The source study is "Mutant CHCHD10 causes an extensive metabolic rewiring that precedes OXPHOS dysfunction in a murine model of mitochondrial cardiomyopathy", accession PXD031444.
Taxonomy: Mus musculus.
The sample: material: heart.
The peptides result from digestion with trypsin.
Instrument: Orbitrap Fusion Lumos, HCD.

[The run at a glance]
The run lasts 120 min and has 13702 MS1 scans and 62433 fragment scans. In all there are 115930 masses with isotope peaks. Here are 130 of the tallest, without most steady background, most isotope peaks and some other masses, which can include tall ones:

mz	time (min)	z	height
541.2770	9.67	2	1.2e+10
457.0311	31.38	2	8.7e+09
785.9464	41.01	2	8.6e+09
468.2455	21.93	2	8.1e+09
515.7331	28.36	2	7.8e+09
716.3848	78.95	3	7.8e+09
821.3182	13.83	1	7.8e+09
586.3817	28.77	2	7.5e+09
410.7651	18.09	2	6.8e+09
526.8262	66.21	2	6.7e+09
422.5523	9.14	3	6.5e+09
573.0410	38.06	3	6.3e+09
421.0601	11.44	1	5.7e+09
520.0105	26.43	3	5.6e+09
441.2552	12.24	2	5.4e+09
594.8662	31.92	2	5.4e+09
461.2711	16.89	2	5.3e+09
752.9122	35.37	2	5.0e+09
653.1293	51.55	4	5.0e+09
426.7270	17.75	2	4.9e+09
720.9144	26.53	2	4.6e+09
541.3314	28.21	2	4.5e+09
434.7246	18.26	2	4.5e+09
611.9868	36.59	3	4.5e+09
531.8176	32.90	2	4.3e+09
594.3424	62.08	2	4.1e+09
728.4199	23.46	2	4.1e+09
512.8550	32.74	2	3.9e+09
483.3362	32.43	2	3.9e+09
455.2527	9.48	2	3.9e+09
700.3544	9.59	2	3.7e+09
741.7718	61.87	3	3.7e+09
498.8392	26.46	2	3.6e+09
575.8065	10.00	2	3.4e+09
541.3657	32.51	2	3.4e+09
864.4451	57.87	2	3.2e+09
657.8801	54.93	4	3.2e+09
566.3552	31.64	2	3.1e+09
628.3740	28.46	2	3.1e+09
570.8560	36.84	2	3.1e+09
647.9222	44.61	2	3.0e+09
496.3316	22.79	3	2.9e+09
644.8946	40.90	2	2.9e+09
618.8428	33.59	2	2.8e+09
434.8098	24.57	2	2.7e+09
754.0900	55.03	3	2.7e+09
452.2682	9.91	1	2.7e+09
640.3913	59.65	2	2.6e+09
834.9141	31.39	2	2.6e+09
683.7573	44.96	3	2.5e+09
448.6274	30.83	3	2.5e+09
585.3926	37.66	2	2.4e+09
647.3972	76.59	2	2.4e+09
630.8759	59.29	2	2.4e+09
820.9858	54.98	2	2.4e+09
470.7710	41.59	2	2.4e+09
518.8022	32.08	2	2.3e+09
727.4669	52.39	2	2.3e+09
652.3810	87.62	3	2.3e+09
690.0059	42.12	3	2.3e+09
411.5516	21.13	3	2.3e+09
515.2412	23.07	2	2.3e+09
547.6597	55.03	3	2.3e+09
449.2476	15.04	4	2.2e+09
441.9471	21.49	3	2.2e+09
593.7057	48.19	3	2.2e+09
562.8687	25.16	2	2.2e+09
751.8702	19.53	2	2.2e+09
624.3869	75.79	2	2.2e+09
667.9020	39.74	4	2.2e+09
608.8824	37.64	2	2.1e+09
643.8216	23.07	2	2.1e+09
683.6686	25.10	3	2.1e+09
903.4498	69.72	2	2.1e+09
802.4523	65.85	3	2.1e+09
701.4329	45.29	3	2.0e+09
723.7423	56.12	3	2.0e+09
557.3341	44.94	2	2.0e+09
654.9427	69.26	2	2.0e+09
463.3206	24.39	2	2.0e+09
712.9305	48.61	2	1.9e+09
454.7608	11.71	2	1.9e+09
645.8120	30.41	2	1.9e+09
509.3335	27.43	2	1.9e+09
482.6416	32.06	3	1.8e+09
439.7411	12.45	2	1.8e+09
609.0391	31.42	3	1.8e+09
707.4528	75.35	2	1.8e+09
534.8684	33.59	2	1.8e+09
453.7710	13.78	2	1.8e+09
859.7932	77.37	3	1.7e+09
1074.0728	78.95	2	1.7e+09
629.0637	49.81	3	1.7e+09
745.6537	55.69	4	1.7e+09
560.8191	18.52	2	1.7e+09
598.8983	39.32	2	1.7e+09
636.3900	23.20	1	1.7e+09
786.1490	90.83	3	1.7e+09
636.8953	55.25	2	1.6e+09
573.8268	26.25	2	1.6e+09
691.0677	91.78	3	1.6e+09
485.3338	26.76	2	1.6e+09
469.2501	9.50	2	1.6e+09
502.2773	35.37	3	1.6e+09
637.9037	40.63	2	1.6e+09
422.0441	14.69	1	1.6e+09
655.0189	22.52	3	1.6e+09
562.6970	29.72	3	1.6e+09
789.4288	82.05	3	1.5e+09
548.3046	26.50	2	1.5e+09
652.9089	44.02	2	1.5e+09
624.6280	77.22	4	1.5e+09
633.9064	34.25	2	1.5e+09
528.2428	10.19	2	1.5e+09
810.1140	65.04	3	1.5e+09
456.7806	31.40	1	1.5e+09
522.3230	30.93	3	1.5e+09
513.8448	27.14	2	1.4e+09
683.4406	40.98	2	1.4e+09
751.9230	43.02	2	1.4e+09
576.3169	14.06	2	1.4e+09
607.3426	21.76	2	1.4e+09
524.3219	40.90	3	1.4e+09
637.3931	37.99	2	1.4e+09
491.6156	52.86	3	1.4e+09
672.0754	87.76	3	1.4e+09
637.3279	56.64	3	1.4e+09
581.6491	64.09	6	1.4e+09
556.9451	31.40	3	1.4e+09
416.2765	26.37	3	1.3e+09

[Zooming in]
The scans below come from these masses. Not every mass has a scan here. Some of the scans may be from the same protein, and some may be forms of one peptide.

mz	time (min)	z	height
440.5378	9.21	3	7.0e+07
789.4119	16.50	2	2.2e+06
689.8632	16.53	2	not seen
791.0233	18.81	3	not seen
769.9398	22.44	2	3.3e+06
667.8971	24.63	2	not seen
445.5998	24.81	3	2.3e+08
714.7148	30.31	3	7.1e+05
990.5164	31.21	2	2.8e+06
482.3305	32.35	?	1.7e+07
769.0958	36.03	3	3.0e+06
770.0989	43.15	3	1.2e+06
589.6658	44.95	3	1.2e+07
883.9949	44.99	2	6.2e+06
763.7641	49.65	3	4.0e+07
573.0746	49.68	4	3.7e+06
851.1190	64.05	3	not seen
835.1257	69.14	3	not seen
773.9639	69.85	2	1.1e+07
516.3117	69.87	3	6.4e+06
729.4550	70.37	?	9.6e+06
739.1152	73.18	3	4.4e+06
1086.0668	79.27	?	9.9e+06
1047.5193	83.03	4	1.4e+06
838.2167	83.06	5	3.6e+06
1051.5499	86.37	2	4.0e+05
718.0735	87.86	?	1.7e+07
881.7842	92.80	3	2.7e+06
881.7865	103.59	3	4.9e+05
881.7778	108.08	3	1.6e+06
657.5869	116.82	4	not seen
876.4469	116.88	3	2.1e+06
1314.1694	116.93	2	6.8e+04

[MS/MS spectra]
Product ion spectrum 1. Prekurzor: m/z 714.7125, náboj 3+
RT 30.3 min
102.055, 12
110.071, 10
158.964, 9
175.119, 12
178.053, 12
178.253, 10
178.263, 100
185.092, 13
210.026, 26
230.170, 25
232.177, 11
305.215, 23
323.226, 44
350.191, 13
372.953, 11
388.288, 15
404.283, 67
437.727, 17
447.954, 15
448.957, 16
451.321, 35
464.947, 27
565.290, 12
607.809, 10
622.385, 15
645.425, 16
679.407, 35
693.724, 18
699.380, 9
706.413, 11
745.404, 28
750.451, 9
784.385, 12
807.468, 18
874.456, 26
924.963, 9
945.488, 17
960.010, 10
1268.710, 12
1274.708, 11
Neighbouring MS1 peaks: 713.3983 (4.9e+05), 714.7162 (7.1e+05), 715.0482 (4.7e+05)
Call: [+304.2071]-VPDEEATTTSGAGGNK[+304.2071]
Assignment confidence: 99%
Marked peaks: 102.06 = imm(E); 305.22 = tag ion; 404.28 = b1; 451.32 = y1; 622.39 = y3; 679.41 = y4; 745.40 = b4; 750.45 = y5; 807.47 = y6; 874.46 = b5; 945.49 = b6

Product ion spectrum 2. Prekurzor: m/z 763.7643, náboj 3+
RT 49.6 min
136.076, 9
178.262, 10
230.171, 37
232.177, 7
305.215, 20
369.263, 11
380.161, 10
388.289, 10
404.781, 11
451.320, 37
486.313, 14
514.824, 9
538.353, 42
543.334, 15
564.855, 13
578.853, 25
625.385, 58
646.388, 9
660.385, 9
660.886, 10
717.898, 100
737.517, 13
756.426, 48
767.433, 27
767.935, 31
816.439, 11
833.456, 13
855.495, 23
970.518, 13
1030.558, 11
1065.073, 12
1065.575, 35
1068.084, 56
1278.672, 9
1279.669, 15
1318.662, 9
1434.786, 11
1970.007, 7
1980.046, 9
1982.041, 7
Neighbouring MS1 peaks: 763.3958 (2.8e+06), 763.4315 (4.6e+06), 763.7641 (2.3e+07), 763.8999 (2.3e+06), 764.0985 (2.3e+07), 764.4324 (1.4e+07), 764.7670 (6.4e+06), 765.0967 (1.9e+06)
Call: [+304.2071]-K[+304.2071]AYGGAYDVMSSK[+304.2071]
Assignment confidence: 99%
Marked peaks: 136.08 = imm(Y); 305.22 = tag ion; 369.26 = b1++; 404.78 = b2++; 451.32 = y1; 486.31 = b3++; 514.82 = b4++; 538.35 = y2; 543.33 = b5++; 578.85 = b6++; 625.39 = y3; 660.39 = b7++; 660.89 = b7++ iso1; 717.90 = b8++; 737.52 = b1; 756.43 = y4; 767.43 = b9++; 767.94 = b9++ iso1; 855.50 = y5; 970.52 = y6; 1318.66 = y10; 1434.79 = b8

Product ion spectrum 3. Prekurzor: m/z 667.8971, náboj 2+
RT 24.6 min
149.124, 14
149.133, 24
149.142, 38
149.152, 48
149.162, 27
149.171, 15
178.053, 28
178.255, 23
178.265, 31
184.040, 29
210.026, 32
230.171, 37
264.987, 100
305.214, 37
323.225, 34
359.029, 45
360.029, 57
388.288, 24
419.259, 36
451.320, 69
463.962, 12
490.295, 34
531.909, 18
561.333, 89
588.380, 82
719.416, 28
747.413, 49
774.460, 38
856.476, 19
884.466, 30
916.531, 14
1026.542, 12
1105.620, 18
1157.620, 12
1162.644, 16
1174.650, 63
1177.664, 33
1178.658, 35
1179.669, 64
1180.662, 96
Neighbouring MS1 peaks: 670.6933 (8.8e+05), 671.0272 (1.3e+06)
Call: [+304.2071]-NAAPPEK[+304.2071]
Assignment confidence: 90%
Marked peaks: 305.21 = tag ion; 419.26 = b1; 451.32 = y1; 490.30 = b2; 561.33 = b3; 774.46 = y4; 884.47 = b6; 916.53 = y6

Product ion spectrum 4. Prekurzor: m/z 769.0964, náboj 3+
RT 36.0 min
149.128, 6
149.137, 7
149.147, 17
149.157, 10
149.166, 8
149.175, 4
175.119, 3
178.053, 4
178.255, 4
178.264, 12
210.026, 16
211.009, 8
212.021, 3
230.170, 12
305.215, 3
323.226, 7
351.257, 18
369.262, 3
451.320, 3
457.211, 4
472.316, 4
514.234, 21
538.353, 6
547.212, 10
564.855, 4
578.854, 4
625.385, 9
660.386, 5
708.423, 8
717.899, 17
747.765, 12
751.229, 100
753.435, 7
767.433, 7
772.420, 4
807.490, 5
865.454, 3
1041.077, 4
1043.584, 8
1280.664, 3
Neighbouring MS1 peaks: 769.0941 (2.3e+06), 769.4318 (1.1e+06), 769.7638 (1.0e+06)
Relative to scan 2, the neutral mass is about 16.00 Da heavier. Shared peaks include scan 2's b1++, b6++, b7++, b8++, b9++, y1, y2 and y3. Moved by the same mass: scan 2's y4 to 772.42.
Call: [+304.2071]-K[+304.2071]AYGGAYDVM[+15.9949]SSK[+304.2071]
Assignment confidence: 90%
Marked peaks: 305.22 = tag ion; 369.26 = b1++; 451.32 = y1; 538.35 = y2; 578.85 = b6++; 625.39 = y3; 660.39 = b7++; 708.42 = y4-CH4SO; 717.90 = b8++; 747.77 = prec-CH4SO+++; 767.43 = b9++; 772.42 = y4; 807.49 = y5-CH4SO

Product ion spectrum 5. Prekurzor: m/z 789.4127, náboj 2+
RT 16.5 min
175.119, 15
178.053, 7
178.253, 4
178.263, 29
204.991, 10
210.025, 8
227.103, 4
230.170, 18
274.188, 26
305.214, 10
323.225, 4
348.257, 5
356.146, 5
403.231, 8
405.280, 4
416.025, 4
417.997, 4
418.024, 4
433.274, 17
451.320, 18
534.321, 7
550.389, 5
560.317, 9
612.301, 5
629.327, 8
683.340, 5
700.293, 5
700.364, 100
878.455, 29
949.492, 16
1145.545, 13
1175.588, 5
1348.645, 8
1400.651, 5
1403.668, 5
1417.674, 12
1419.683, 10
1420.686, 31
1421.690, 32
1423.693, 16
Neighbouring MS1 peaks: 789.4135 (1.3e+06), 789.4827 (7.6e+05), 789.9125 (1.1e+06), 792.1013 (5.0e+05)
Call: [+304.2071]-QTTQDAPEEVR
Assignment confidence: 99%
Marked peaks: 175.12 = y1; 227.10 = internal PE; 274.19 = y2; 305.21 = tag ion; 356.15 = internal PEE; 403.23 = y3; 405.28 = a1; 433.27 = b1; 534.32 = b2; 612.30 = y5-NH3; 629.33 = y5; 683.34 = y6-NH3; 700.36 = y6; 878.46 = b5; 949.49 = b6; 1145.55 = y10; 1175.59 = b8

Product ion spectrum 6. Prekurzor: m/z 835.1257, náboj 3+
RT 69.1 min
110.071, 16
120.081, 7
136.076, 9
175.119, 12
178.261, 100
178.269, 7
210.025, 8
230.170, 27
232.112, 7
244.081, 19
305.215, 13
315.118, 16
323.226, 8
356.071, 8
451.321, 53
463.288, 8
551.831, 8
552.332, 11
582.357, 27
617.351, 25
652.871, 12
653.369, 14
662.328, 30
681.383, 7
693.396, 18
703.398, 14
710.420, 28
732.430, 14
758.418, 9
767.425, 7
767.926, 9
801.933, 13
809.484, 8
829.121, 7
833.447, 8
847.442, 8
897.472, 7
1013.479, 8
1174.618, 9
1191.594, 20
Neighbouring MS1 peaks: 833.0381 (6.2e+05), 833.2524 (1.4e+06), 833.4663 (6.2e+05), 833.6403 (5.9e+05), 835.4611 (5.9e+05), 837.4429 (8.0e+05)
Call: [+304.2071]-RVGDTVLGMATQC[+57.0215]VQMK[+304.2071] via the M+1 peak
Assignment confidence: 99%
Marked peaks: 305.22 = tag ion; 451.32 = y1; 551.83 = b8++; 552.33 = b8++ iso1; 582.36 = y2; 617.35 = b9++; 652.87 = b10++; 653.37 = b10++ iso1; 693.40 = y3-NH3; 703.40 = b11++; 710.42 = y3; 732.43 = b4; 758.42 = b12-H2O++; 767.43 = b12++; 767.93 = b12++ iso1; 809.48 = y4; 829.12 = prec-NH3+++; 847.44 = b13++

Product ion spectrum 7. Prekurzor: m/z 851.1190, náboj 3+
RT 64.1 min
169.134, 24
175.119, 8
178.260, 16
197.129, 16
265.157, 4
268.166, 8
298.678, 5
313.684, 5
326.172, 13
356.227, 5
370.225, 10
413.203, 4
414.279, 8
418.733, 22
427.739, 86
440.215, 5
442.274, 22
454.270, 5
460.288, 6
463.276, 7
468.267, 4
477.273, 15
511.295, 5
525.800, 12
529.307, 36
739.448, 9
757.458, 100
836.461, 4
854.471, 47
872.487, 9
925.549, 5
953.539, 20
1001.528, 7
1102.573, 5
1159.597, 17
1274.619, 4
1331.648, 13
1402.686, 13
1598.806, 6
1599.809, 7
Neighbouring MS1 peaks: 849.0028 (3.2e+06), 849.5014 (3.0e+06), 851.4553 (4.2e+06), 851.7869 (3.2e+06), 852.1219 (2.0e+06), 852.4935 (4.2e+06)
Call: [+304.2071]-HSPLDVPVAGDGTEDPSLTALR
Assignment confidence: 99%
Marked peaks: 169.13 = internal VP-CO; 175.12 = y1; 197.13 = internal VP; 265.16 = b2++; 268.17 = internal PVA; 313.68 = b3++; 326.17 = internal PLD; 370.23 = b4++; 413.20 = internal SPLD; 414.28 = a1; 418.73 = b5-H2O++; 427.74 = b5++; 440.22 = internal PVAGD; 442.27 = b1; 460.29 = y4; 468.27 = b6-H2O++; 477.27 = b6++; 511.30 = b2-H2O; 525.80 = b7++; 529.31 = b2; 739.45 = b4; 757.46 = y7; 836.46 = b5-H2O; 854.47 = b5; 872.49 = y8; 925.55 = a6; 953.54 = b6; 1001.53 = y9; 1102.57 = y10; 1159.60 = y11; 1274.62 = y12; 1331.65 = y13; 1402.69 = y14; 1598.81 = y16; 1599.81 = y16 iso1

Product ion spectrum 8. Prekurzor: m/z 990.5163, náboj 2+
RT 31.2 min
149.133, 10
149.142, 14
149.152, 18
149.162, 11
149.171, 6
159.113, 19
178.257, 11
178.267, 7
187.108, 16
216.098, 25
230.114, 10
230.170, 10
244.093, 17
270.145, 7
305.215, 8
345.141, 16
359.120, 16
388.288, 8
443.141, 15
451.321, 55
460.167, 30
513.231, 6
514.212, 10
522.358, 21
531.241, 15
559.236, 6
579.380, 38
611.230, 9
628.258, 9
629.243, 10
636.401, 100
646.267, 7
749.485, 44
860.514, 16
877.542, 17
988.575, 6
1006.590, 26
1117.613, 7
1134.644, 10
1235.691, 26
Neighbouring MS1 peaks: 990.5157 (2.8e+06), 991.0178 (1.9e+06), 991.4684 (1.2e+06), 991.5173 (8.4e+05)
Call: SVTNEDVTQEQLGGAK[+304.2071]
Assignment confidence: 99%
Marked peaks: 159.11 = a2; 187.11 = b2; 216.10 = internal TN; 230.11 = internal TQ; 244.09 = internal NE; 270.15 = b3-H2O; 305.22 = tag ion; 345.14 = internal TNE; 359.12 = internal NED; 451.32 = y1; 460.17 = internal TNED; 513.23 = b5-H2O; 514.21 = b5-NH3; 522.36 = y2; 531.24 = b5; 579.38 = y3; 628.26 = b6-H2O; 629.24 = b6-NH3; 636.40 = y4; 646.27 = b6; 749.49 = y5; 860.51 = y6-NH3; 877.54 = y6; 988.58 = y7-H2O; 1006.59 = y7; 1117.61 = y8-NH3; 1134.64 = y8; 1235.69 = y9

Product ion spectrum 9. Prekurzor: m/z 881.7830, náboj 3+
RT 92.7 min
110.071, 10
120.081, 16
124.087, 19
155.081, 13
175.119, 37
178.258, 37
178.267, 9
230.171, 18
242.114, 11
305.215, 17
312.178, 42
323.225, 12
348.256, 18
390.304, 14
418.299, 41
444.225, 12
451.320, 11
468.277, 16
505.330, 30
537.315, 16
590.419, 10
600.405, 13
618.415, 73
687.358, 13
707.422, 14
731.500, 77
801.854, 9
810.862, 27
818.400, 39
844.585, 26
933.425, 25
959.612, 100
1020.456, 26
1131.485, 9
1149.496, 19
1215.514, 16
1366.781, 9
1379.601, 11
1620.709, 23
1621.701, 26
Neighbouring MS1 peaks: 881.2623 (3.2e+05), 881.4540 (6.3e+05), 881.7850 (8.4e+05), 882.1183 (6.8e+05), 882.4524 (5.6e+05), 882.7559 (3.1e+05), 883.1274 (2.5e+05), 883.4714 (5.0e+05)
Call: [+304.2071]-ISLLLDPGSFM[+15.9949]ESDMFVEHR
Assignment confidence: 90%
Marked peaks: 110.07 = imm(H); 120.08 = imm(F); 155.08 = internal PG; 175.12 = y1; 242.11 = internal PGS; 305.22 = tag ion; 312.18 = y2; 390.30 = a1; 418.30 = b1; 505.33 = b2; 590.42 = a3; 600.41 = b3-H2O; 618.42 = b3; 687.36 = y5; 731.50 = b4; 818.40 = y6; 844.59 = b5; 933.43 = y7; 959.61 = b6; 1020.46 = y8; 1131.49 = y9-H2O; 1149.50 = y9; 1379.60 = y11-CH4SO; 1620.71 = y14-CH4SO; 1621.70 = y14-CH4SO iso1

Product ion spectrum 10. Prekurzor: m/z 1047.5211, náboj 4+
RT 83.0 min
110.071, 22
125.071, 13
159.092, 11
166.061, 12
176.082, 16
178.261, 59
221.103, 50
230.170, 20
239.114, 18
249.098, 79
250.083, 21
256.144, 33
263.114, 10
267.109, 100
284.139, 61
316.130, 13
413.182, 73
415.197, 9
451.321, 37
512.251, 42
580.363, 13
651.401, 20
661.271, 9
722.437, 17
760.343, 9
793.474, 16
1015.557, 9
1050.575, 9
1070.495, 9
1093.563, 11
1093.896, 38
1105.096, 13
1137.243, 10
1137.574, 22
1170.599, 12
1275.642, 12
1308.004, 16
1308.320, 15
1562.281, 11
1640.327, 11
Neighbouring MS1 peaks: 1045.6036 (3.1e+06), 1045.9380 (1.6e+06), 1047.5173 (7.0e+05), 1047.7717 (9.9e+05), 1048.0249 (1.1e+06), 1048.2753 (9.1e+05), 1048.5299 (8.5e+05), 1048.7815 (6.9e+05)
Call: EHPWEVMPDLYFYRDPEEIEK[+304.2071]EEQAAAEK[+304.2071]
Assignment confidence: 90%
Marked peaks: 110.07 = imm(H); 159.09 = imm(W); 239.11 = a2; 249.10 = b2-H2O; 256.14 = internal PW-CO; 267.11 = b2; 284.14 = internal PW; 316.13 = internal WE; 413.18 = internal PWE; 415.20 = internal WEV; 451.32 = y1; 512.25 = internal PWEV; 580.36 = y2; 651.40 = y3; 661.27 = b5-H2O; 722.44 = y4; 760.34 = b6-H2O; 793.47 = y5; 1050.58 = y7; 1093.56 = y22+++; 1093.90 = y22+++ iso1; 1105.10 = y14++; 1137.24 = y23+++; 1137.57 = y23+++ iso1

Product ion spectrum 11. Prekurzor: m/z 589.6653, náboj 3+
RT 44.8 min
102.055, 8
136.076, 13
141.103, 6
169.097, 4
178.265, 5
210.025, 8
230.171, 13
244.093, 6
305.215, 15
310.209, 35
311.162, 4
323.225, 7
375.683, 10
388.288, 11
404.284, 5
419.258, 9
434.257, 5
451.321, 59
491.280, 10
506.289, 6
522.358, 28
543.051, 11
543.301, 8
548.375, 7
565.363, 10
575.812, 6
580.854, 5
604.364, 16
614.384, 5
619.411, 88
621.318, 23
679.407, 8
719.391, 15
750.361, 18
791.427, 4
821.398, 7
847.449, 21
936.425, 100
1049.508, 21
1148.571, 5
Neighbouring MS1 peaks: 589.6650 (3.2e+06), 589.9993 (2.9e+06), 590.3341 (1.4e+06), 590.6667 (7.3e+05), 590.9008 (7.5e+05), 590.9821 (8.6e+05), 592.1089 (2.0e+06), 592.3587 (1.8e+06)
Call: [+304.2071]-NSDEADLVPAK[+304.2071]
Assignment confidence: 99%
Marked peaks: 102.06 = imm(E); 141.10 = internal PA-CO; 169.10 = internal PA; 305.22 = tag ion; 310.21 = y3++; 419.26 = b1; 451.32 = y1; 506.29 = b2; 522.36 = y2; 619.41 = y3; 621.32 = b3; 750.36 = b4; 821.40 = b5; 936.43 = b6; 1049.51 = b7; 1148.57 = b8

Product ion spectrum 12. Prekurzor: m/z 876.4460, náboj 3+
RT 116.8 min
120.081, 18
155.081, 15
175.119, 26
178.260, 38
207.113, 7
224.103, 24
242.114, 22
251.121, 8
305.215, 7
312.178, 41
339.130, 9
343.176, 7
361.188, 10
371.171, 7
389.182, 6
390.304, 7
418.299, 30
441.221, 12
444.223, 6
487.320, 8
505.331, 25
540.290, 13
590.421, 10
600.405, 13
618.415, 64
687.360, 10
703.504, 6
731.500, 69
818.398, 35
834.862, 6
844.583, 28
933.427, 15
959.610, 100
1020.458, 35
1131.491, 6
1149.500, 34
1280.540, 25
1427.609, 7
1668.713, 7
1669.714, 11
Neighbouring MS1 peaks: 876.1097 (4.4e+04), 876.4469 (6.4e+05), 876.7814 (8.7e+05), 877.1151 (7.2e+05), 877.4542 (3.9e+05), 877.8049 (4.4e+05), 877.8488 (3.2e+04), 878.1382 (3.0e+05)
Relative to scan 9, this peptide measures about 16.01 Da lighter. Recurring here: scan 9's b6, y1, y2, y5, y6, y7, y8 and y9.
Call: [+304.2071]-ISLLLDPGSFMESDMFVEHR
Assignment confidence: 99%
Marked peaks: 120.08 = imm(F); 155.08 = internal PG; 175.12 = y1; 224.10 = internal PGS-H2O; 242.11 = internal PGS; 305.22 = tag ion; 312.18 = y2; 389.18 = internal PGSF; 390.30 = a1; 418.30 = b1; 441.22 = y3; 487.32 = b2-H2O; 505.33 = b2; 540.29 = y4; 590.42 = a3; 600.41 = b3-H2O; 618.42 = b3; 687.36 = y5; 703.50 = a4; 731.50 = b4; 818.40 = y6; 834.86 = y14++; 844.58 = b5; 933.43 = y7; 959.61 = b6; 1020.46 = y8; 1131.49 = y9-H2O; 1149.50 = y9; 1280.54 = y10; 1427.61 = y11; 1668.71 = y14; 1669.71 = y14 iso1

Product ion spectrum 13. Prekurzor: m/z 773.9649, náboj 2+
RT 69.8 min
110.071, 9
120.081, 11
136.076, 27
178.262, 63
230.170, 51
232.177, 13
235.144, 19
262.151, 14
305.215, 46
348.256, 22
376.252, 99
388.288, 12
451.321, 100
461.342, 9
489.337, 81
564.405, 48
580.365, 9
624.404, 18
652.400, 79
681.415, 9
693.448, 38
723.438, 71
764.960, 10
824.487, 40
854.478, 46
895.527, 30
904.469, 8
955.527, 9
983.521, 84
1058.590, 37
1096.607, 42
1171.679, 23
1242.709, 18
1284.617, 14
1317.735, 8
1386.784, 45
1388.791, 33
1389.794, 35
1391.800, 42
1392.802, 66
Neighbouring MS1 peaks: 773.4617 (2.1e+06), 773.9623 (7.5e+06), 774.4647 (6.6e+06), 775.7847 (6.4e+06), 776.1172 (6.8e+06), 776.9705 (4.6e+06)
Call: [+304.2071]-ALYAMEIK[+304.2071]
Assignment confidence: 99%
Marked peaks: 136.08 = imm(Y); 305.22 = tag ion; 348.26 = a1; 376.25 = b1; 451.32 = y1; 461.34 = a2; 489.34 = b2; 564.41 = y2; 624.40 = a3; 652.40 = b3; 693.45 = y3; 723.44 = b4; 764.96 = prec-H2O++; 824.49 = y4; 854.48 = b5; 895.53 = y5; 955.53 = a6; 983.52 = b6; 1058.59 = y6; 1096.61 = b7; 1171.68 = y7

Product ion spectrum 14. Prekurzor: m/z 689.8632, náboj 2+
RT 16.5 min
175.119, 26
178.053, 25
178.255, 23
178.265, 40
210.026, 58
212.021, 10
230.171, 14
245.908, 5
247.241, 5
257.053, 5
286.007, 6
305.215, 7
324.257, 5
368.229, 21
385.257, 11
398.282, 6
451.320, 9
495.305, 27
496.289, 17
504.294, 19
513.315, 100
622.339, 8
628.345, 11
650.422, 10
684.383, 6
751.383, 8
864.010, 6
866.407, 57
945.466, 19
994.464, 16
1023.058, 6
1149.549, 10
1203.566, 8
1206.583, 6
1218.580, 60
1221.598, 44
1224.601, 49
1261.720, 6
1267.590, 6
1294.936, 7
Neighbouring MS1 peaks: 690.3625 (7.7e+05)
Call: [+304.2071]-ETSEDQPIR
Assignment confidence: 99%
Marked peaks: 175.12 = y1; 305.22 = tag ion; 368.23 = y3-NH3; 385.26 = y3; 495.31 = y4-H2O; 496.29 = y4-NH3; 513.32 = y4; 622.34 = b3; 628.35 = y5; 751.38 = b4; 866.41 = b5; 945.47 = y8; 994.46 = b6

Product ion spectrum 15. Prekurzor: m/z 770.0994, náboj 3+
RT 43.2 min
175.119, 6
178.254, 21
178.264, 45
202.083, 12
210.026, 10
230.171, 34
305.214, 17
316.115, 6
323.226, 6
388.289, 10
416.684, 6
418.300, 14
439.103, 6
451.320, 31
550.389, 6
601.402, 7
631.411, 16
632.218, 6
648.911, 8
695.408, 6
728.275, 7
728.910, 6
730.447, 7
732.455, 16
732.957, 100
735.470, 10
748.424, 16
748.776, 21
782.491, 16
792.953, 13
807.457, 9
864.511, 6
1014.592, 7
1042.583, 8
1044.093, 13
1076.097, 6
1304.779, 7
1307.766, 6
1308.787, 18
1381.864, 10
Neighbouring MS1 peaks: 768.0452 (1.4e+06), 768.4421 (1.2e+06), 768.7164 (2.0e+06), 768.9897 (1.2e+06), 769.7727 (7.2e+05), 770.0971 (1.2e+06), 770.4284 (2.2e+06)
Call: NSDEADLVPAK[+304.2071]EANVK[+304.2071]
Assignment confidence: 90%
Marked peaks: 202.08 = b2; 305.21 = tag ion; 316.12 = internal DEA; 451.32 = y1; 550.39 = y2; 601.40 = internal PAK[+304.2071]; 632.22 = b6; 648.91 = y6++; 728.28 = b7-NH3; 730.45 = internal PAK[+304.2071]E; 732.96 = y8++; 735.47 = y4; 782.49 = y9++; 864.51 = y5

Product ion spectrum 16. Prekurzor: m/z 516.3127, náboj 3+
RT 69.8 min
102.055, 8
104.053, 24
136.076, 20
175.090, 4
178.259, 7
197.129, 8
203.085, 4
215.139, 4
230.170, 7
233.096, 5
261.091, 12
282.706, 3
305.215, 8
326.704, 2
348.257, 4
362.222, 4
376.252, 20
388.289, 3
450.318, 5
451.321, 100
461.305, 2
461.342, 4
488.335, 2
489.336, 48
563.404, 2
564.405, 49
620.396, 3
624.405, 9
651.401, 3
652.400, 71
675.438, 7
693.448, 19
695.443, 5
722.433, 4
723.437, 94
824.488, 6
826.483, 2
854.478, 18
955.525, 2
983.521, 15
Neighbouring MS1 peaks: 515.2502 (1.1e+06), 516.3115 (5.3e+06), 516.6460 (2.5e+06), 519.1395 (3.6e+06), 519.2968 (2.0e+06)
The same neutral mass as scan 13, at another charge and at about the same time. Shared peaks include that scan's b3, b4, b5, b6, y1, y2, y3 and y4.
Call: [+304.2071]-ALYAMEIK[+304.2071]
Assignment confidence: 99%
Marked peaks: 102.06 = imm(E); 104.05 = imm(M); 136.08 = imm(Y); 175.09 = internal AM-CO; 203.09 = internal AM; 233.10 = internal ME-CO; 261.09 = internal ME; 282.71 = y2++; 305.22 = tag ion; 348.26 = a1; 376.25 = b1; 451.32 = y1; 461.34 = a2; 489.34 = b2; 564.41 = y2; 624.41 = a3; 652.40 = b3; 675.44 = y3-H2O; 693.45 = y3; 695.44 = a4; 723.44 = b4; 824.49 = y4; 826.48 = a5; 854.48 = b5; 955.53 = a6; 983.52 = b6

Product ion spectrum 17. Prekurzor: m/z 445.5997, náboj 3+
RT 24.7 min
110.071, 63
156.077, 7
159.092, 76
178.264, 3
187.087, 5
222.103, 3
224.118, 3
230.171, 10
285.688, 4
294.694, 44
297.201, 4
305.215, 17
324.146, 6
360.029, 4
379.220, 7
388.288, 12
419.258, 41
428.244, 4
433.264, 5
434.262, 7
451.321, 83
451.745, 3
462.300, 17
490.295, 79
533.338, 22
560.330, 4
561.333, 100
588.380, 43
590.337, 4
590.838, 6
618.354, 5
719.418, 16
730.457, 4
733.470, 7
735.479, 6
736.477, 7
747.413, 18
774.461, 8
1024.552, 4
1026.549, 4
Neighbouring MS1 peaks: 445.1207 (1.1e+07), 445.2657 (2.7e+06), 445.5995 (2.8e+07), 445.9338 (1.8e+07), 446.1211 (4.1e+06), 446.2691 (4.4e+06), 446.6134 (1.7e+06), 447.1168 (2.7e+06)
Same neutral mass as scan 3, in a different charge state and at about the same time. The peaks in common include scan 3's b1, b2, b3 and y1.
Call: [+304.2071]-NAAPPEK[+304.2071]
Assignment confidence: 80%
Runners-up: something unlisted (prob. 20%)
Marked peaks: 305.22 = tag ion; 419.26 = b1; 451.32 = y1; 462.30 = a2; 490.30 = b2; 533.34 = a3; 561.33 = b3

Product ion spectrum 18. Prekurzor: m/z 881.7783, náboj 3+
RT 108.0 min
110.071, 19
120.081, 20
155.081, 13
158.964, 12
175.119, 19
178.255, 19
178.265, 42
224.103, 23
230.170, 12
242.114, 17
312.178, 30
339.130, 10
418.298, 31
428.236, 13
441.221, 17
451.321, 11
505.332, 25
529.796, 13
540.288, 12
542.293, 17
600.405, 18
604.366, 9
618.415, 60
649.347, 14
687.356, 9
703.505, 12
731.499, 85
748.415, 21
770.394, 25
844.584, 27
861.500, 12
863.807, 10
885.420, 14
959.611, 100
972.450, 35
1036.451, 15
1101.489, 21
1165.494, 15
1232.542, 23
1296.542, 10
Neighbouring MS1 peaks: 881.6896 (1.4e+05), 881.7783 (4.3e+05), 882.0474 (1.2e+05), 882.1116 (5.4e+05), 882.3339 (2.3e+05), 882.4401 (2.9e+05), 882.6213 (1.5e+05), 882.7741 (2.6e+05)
The same precursor as scan 9, but 15 min later. A modification may sit on another residue here, which would move the fragments between the two sites. Recurring here: that scan's b2, b3, b4, b5, b6, y1, y2 and y5.
Call: [+304.2071]-ISLLLDPGSFMESDM[+15.9949]FVEHR
Assignment confidence: 99%
Marked peaks: 110.07 = imm(H); 120.08 = imm(F); 155.08 = internal PG; 175.12 = y1; 224.10 = internal PGS-H2O; 242.11 = internal PGS; 312.18 = y2; 418.30 = b1; 441.22 = y3; 505.33 = b2; 540.29 = y4; 600.41 = b3-H2O; 618.42 = b3; 687.36 = y5; 703.51 = a4; 731.50 = b4; 770.39 = y6-CH4SO; 844.58 = b5; 885.42 = y7-CH4SO; 959.61 = b6; 972.45 = y8-CH4SO; 1036.45 = y8; 1101.49 = y9-CH4SO; 1165.49 = y9; 1232.54 = y10-CH4SO; 1296.54 = y10

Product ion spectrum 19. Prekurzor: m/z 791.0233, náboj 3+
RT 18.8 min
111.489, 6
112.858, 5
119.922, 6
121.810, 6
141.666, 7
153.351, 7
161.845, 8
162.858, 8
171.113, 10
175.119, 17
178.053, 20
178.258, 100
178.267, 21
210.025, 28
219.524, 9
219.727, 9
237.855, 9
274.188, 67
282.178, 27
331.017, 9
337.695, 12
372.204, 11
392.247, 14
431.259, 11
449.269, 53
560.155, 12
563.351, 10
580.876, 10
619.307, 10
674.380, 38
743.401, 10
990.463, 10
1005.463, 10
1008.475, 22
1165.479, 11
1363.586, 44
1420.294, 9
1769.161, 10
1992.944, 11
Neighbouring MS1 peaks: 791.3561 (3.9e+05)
Call: [+304.2071]-SGPQC[+57.0215]SSPTC[+57.0215]QEETEDVR
Assignment confidence: 99%
Marked peaks: 175.12 = y1; 274.19 = y2; 392.25 = b1; 431.26 = b2-H2O; 449.27 = b2; 619.31 = y5; 674.38 = b4; 990.46 = b7-H2O; 1008.48 = b7; 1165.48 = y9; 1363.59 = y11

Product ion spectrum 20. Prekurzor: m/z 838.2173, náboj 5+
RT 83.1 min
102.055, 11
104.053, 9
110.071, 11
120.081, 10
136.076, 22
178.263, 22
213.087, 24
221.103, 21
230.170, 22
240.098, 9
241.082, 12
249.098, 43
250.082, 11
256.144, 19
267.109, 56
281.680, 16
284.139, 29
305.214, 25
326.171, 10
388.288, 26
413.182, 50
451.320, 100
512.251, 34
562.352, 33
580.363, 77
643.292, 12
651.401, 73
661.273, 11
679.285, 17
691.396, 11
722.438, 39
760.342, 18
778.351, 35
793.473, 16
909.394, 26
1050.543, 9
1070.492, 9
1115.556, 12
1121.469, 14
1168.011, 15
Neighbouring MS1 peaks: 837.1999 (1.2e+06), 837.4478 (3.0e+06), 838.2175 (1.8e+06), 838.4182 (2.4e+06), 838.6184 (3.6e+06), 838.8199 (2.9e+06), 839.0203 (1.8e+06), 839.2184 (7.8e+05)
The same neutral mass as scan 10, in a different charge state and at about the same time. Recurring here: scan 10's b2, y1, y2, y3, y4 and y5.
Call: EHPWEVMPDLYFYRDPEEIEK[+304.2071]EEQAAAEK[+304.2071]
Assignment confidence: 90%
Marked peaks: 102.06 = a1; 104.05 = imm(M); 110.07 = imm(H); 120.08 = imm(F); 136.08 = imm(Y); 213.09 = internal PD; 249.10 = b2-H2O; 256.14 = internal PW-CO; 267.11 = b2; 281.68 = y2-H2O++; 284.14 = internal PW; 305.21 = tag ion; 326.17 = internal PDL; 413.18 = internal PWE; 451.32 = y1; 512.25 = internal PWEV; 562.35 = y2-H2O; 580.36 = y2; 643.29 = internal PWEVM; 651.40 = y3; 661.27 = b5-H2O; 679.29 = b5; 691.40 = internal EK[+304.2071]E; 722.44 = y4; 760.34 = b6-H2O; 778.35 = b6; 793.47 = y5; 909.39 = b7; 1121.47 = b9

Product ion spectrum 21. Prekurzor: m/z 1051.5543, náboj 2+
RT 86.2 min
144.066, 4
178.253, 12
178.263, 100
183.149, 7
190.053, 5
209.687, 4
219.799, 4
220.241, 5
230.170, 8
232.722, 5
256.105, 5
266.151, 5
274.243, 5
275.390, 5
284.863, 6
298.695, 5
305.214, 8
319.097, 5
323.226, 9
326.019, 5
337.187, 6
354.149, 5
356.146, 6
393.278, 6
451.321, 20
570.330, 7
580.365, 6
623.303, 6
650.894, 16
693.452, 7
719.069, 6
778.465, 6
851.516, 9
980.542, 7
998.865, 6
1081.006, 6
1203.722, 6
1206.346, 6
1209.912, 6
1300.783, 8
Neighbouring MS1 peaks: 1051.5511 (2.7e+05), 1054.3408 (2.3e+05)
Call: [+42.0106]-M[+15.9949]EEPLGSPPAALSALEK[+304.2071]
Assignment confidence: 99%
Marked peaks: 190.05 = b1; 266.15 = internal PPA; 305.21 = tag ion; 319.10 = b2; 337.19 = internal PPAA; 356.15 = internal EEP; 451.32 = y1; 580.37 = y2; 650.89 = y10++; 693.45 = y3; 851.52 = y5; 1203.72 = y9; 1300.78 = y10

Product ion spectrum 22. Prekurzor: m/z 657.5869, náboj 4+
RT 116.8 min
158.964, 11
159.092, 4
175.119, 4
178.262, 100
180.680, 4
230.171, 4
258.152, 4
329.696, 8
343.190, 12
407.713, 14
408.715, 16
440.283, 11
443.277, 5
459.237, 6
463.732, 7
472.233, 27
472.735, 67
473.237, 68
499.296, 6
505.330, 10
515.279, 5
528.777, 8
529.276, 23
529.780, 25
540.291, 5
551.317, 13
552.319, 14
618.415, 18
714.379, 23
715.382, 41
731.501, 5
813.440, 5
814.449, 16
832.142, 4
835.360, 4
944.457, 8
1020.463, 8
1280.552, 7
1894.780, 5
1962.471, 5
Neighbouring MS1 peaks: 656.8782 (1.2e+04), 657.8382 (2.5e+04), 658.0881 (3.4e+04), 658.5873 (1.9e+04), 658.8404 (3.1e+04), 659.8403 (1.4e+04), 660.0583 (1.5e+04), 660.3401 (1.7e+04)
The same neutral mass as scan 12, at another charge and at about the same time. Shared peaks include that scan's b2, b3, b4, y1, y4, y8 and y10.
Call: [+304.2071]-ISLLLDPGSFMESDMFVEHR
Assignment confidence: 90%
Marked peaks: 175.12 = y1; 505.33 = b2; 540.29 = y4; 618.42 = b3; 731.50 = b4; 1020.46 = y8; 1280.55 = y10

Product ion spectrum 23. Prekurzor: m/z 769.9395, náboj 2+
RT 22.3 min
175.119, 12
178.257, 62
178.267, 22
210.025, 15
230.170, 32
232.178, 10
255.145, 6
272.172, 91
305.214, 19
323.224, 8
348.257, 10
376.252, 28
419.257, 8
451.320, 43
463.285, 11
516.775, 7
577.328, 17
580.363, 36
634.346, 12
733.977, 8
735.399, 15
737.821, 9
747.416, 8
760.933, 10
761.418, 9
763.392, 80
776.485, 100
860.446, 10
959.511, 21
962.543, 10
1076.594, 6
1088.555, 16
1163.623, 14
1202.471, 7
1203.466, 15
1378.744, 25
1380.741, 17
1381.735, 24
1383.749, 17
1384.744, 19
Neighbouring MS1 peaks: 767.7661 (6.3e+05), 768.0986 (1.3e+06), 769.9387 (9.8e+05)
Call: [+304.2071]-ASNGEPVEK[+304.2071]
Assignment confidence: 99%
Marked peaks: 305.21 = tag ion; 348.26 = a1; 376.25 = b1; 451.32 = y1; 463.29 = b2; 577.33 = b3; 580.36 = y2; 634.35 = b4; 735.40 = a5; 760.93 = prec-H2O++; 761.42 = prec-NH3++; 763.39 = b5; 776.49 = y4; 860.45 = b6; 959.51 = b7; 962.54 = y6; 1076.59 = y7; 1088.56 = b8; 1163.62 = y8

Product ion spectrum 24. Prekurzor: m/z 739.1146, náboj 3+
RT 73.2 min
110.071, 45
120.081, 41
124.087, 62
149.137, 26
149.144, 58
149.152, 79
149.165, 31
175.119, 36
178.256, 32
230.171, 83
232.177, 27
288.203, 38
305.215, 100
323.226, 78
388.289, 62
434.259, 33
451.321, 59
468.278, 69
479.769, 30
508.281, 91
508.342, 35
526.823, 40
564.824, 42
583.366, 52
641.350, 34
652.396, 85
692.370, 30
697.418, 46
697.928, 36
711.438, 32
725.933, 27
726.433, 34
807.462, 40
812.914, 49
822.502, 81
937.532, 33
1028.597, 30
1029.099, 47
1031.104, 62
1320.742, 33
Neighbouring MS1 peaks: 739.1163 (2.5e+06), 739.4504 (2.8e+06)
Call: [+304.2071]-EK[+304.2071]WLLDGIGSGK[+304.2071]
Assignment confidence: 99%
Marked peaks: 305.22 = tag ion; 434.26 = b1; 451.32 = y1; 508.34 = y2; 526.82 = b3++; 583.37 = b4++; 652.40 = y4; 697.42 = b6++; 725.93 = b7++; 726.43 = b7++ iso1; 822.50 = y6; 937.53 = y7

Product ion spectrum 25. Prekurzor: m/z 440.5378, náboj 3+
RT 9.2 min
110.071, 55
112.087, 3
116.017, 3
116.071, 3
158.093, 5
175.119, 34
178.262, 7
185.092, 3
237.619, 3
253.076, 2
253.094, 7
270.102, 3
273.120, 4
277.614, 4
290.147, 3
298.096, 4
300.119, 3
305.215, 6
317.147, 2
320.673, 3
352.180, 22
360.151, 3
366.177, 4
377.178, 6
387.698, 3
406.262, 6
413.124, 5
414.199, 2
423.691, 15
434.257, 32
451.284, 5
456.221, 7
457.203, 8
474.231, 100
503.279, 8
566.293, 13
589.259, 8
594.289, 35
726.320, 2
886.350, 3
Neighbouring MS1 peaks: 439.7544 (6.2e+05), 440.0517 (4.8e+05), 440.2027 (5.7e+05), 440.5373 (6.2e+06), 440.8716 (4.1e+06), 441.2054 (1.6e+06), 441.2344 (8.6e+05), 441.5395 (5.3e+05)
Call: [+304.2071]-EC[+57.0215]HDPSDR
Assignment confidence: 99%
Marked peaks: 110.07 = imm(H); 112.09 = imm(R-NH3); 158.09 = y1-NH3; 175.12 = y1; 185.09 = internal PS; 237.62 = y4++; 253.09 = internal HD; 270.10 = internal C[+57.0215]H-CO; 273.12 = y2-NH3; 290.15 = y2; 298.10 = internal C[+57.0215]H; 300.12 = internal DPS; 305.22 = tag ion; 360.15 = y3-NH3; 366.18 = b3++; 377.18 = y3; 406.26 = a1; 413.12 = internal C[+57.0215]HD; 423.69 = b4++; 434.26 = b1; 456.22 = y4-H2O; 457.20 = y4-NH3; 474.23 = y4; 566.29 = a2; 589.26 = y5; 594.29 = b2; 726.32 = y6; 886.35 = y7

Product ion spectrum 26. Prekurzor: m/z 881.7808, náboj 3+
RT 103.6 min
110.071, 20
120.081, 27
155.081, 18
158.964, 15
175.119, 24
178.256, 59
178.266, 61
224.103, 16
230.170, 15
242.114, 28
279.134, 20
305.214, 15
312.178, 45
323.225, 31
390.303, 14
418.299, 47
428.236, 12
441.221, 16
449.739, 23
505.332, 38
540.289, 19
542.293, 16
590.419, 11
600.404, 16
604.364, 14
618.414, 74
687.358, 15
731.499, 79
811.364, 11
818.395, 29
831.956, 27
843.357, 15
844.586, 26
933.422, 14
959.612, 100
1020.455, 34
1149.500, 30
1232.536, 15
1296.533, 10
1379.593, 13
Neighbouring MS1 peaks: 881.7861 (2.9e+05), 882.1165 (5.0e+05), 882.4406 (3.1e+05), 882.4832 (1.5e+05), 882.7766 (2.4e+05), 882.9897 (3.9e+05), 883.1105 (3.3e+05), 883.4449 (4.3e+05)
Same precursor as scan 9, but 11 min later. The peaks in common include that scan's b6, y1, y2, y5, y6, y7, y8 and y9.
Call: [+304.2071]-ISLLLDPGSFM[+15.9949]ESDMFVEHR
Assignment confidence: 99%
Marked peaks: 110.07 = imm(H); 120.08 = imm(F); 155.08 = internal PG; 175.12 = y1; 224.10 = internal PGS-H2O; 242.11 = internal PGS; 305.21 = tag ion; 312.18 = y2; 390.30 = a1; 418.30 = b1; 441.22 = y3; 505.33 = b2; 540.29 = y4; 590.42 = a3; 600.40 = b3-H2O; 618.41 = b3; 687.36 = y5; 731.50 = b4; 818.40 = y6; 844.59 = b5; 933.42 = y7; 959.61 = b6; 1020.46 = y8; 1149.50 = y9; 1232.54 = y10-CH4SO; 1296.53 = y10

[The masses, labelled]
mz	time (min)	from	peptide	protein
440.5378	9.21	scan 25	[+304.2071]-EC[+57.0215]HDPSDR	Pccb
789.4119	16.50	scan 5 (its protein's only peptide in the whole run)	[+304.2071]-QTTQDAPEEVR	Cwc15 (rests on one peptide)
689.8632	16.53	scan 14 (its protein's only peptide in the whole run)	[+304.2071]-ETSEDQPIR	Nasp (rests on one peptide)
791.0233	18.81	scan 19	[+304.2071]-SGPQC[+57.0215]SSPTC[+57.0215]QEETEDVR	Palmd
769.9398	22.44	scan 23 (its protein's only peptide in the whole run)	[+304.2071]-ASNGEPVEK[+304.2071]	Mien1 (rests on one peptide)
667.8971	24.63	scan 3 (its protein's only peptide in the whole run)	[+304.2071]-NAAPPEK[+304.2071]	Pstpip2 (rests on one peptide)
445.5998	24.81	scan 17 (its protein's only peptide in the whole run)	[+304.2071]-NAAPPEK[+304.2071] (uncertain)	Pstpip2, if the peptide is right (rests on one peptide)
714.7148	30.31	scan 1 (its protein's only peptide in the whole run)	[+304.2071]-VPDEEATTTSGAGGNK[+304.2071]	Spn (rests on one peptide)
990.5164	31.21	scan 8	SVTNEDVTQEQLGGAK[+304.2071]	Pccb
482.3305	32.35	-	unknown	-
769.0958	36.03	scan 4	[+304.2071]-K[+304.2071]AYGGAYDVM[+15.9949]SSK[+304.2071]	Pccb
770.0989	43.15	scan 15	NSDEADLVPAK[+304.2071]EANVK[+304.2071]	Cbx1
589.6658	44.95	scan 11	[+304.2071]-NSDEADLVPAK[+304.2071]	Cbx1
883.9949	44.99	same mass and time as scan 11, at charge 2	[+304.2071]-NSDEADLVPAK[+304.2071]	Cbx1
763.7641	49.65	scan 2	[+304.2071]-K[+304.2071]AYGGAYDVMSSK[+304.2071]	Pccb
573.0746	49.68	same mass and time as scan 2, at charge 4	[+304.2071]-K[+304.2071]AYGGAYDVMSSK[+304.2071]	Pccb
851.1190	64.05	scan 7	[+304.2071]-HSPLDVPVAGDGTEDPSLTALR	Palmd
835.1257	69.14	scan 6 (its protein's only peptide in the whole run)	[+304.2071]-RVGDTVLGMATQC[+57.0215]VQMK[+304.2071] via the M+1 peak	Ago2 (rests on one peptide)
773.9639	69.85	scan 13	[+304.2071]-ALYAMEIK[+304.2071]	Palmd
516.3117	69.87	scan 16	[+304.2071]-ALYAMEIK[+304.2071]	Palmd
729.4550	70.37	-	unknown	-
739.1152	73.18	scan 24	[+304.2071]-EK[+304.2071]WLLDGIGSGK[+304.2071]	Palmd
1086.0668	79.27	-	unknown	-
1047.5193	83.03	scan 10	EHPWEVMPDLYFYRDPEEIEK[+304.2071]EEQAAAEK[+304.2071]	Rpsa
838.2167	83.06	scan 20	EHPWEVMPDLYFYRDPEEIEK[+304.2071]EEQAAAEK[+304.2071]	Rpsa
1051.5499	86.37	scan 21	[+42.0106]-M[+15.9949]EEPLGSPPAALSALEK[+304.2071]	Rilpl1
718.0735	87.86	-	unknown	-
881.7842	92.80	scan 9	[+304.2071]-ISLLLDPGSFM[+15.9949]ESDMFVEHR	Pccb
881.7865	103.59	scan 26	[+304.2071]-ISLLLDPGSFM[+15.9949]ESDMFVEHR	Pccb
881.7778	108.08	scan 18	[+304.2071]-ISLLLDPGSFMESDM[+15.9949]FVEHR	Pccb
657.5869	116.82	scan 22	[+304.2071]-ISLLLDPGSFMESDMFVEHR	Pccb
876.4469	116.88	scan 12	[+304.2071]-ISLLLDPGSFMESDMFVEHR	Pccb
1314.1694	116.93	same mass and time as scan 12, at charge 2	[+304.2071]-ISLLLDPGSFMESDMFVEHR	Pccb

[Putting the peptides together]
- Scans 2, 4, 8, 9, 12, 18, 22, 25 and 26: 4 peptides of Propionyl-CoA carboxylase beta chain, mitochondrial (Pccb, Q99MN9). These scans cover residues 72-91, 235-250, 292-299 and 435-447 of its 541 residues.
- Scans 7, 13, 16, 19 and 24: 4 peptides of Palmdelphin (Palmd, Q9JHU2). These scans cover residues 48-59, 171-178, 379-396 and 519-540 of its 551 residues.
- Scans 11 and 15: 2 peptides of Chromobox protein homolog 1 (Cbx1, P83917). These scans cover residues 140-155 of its 185 residues.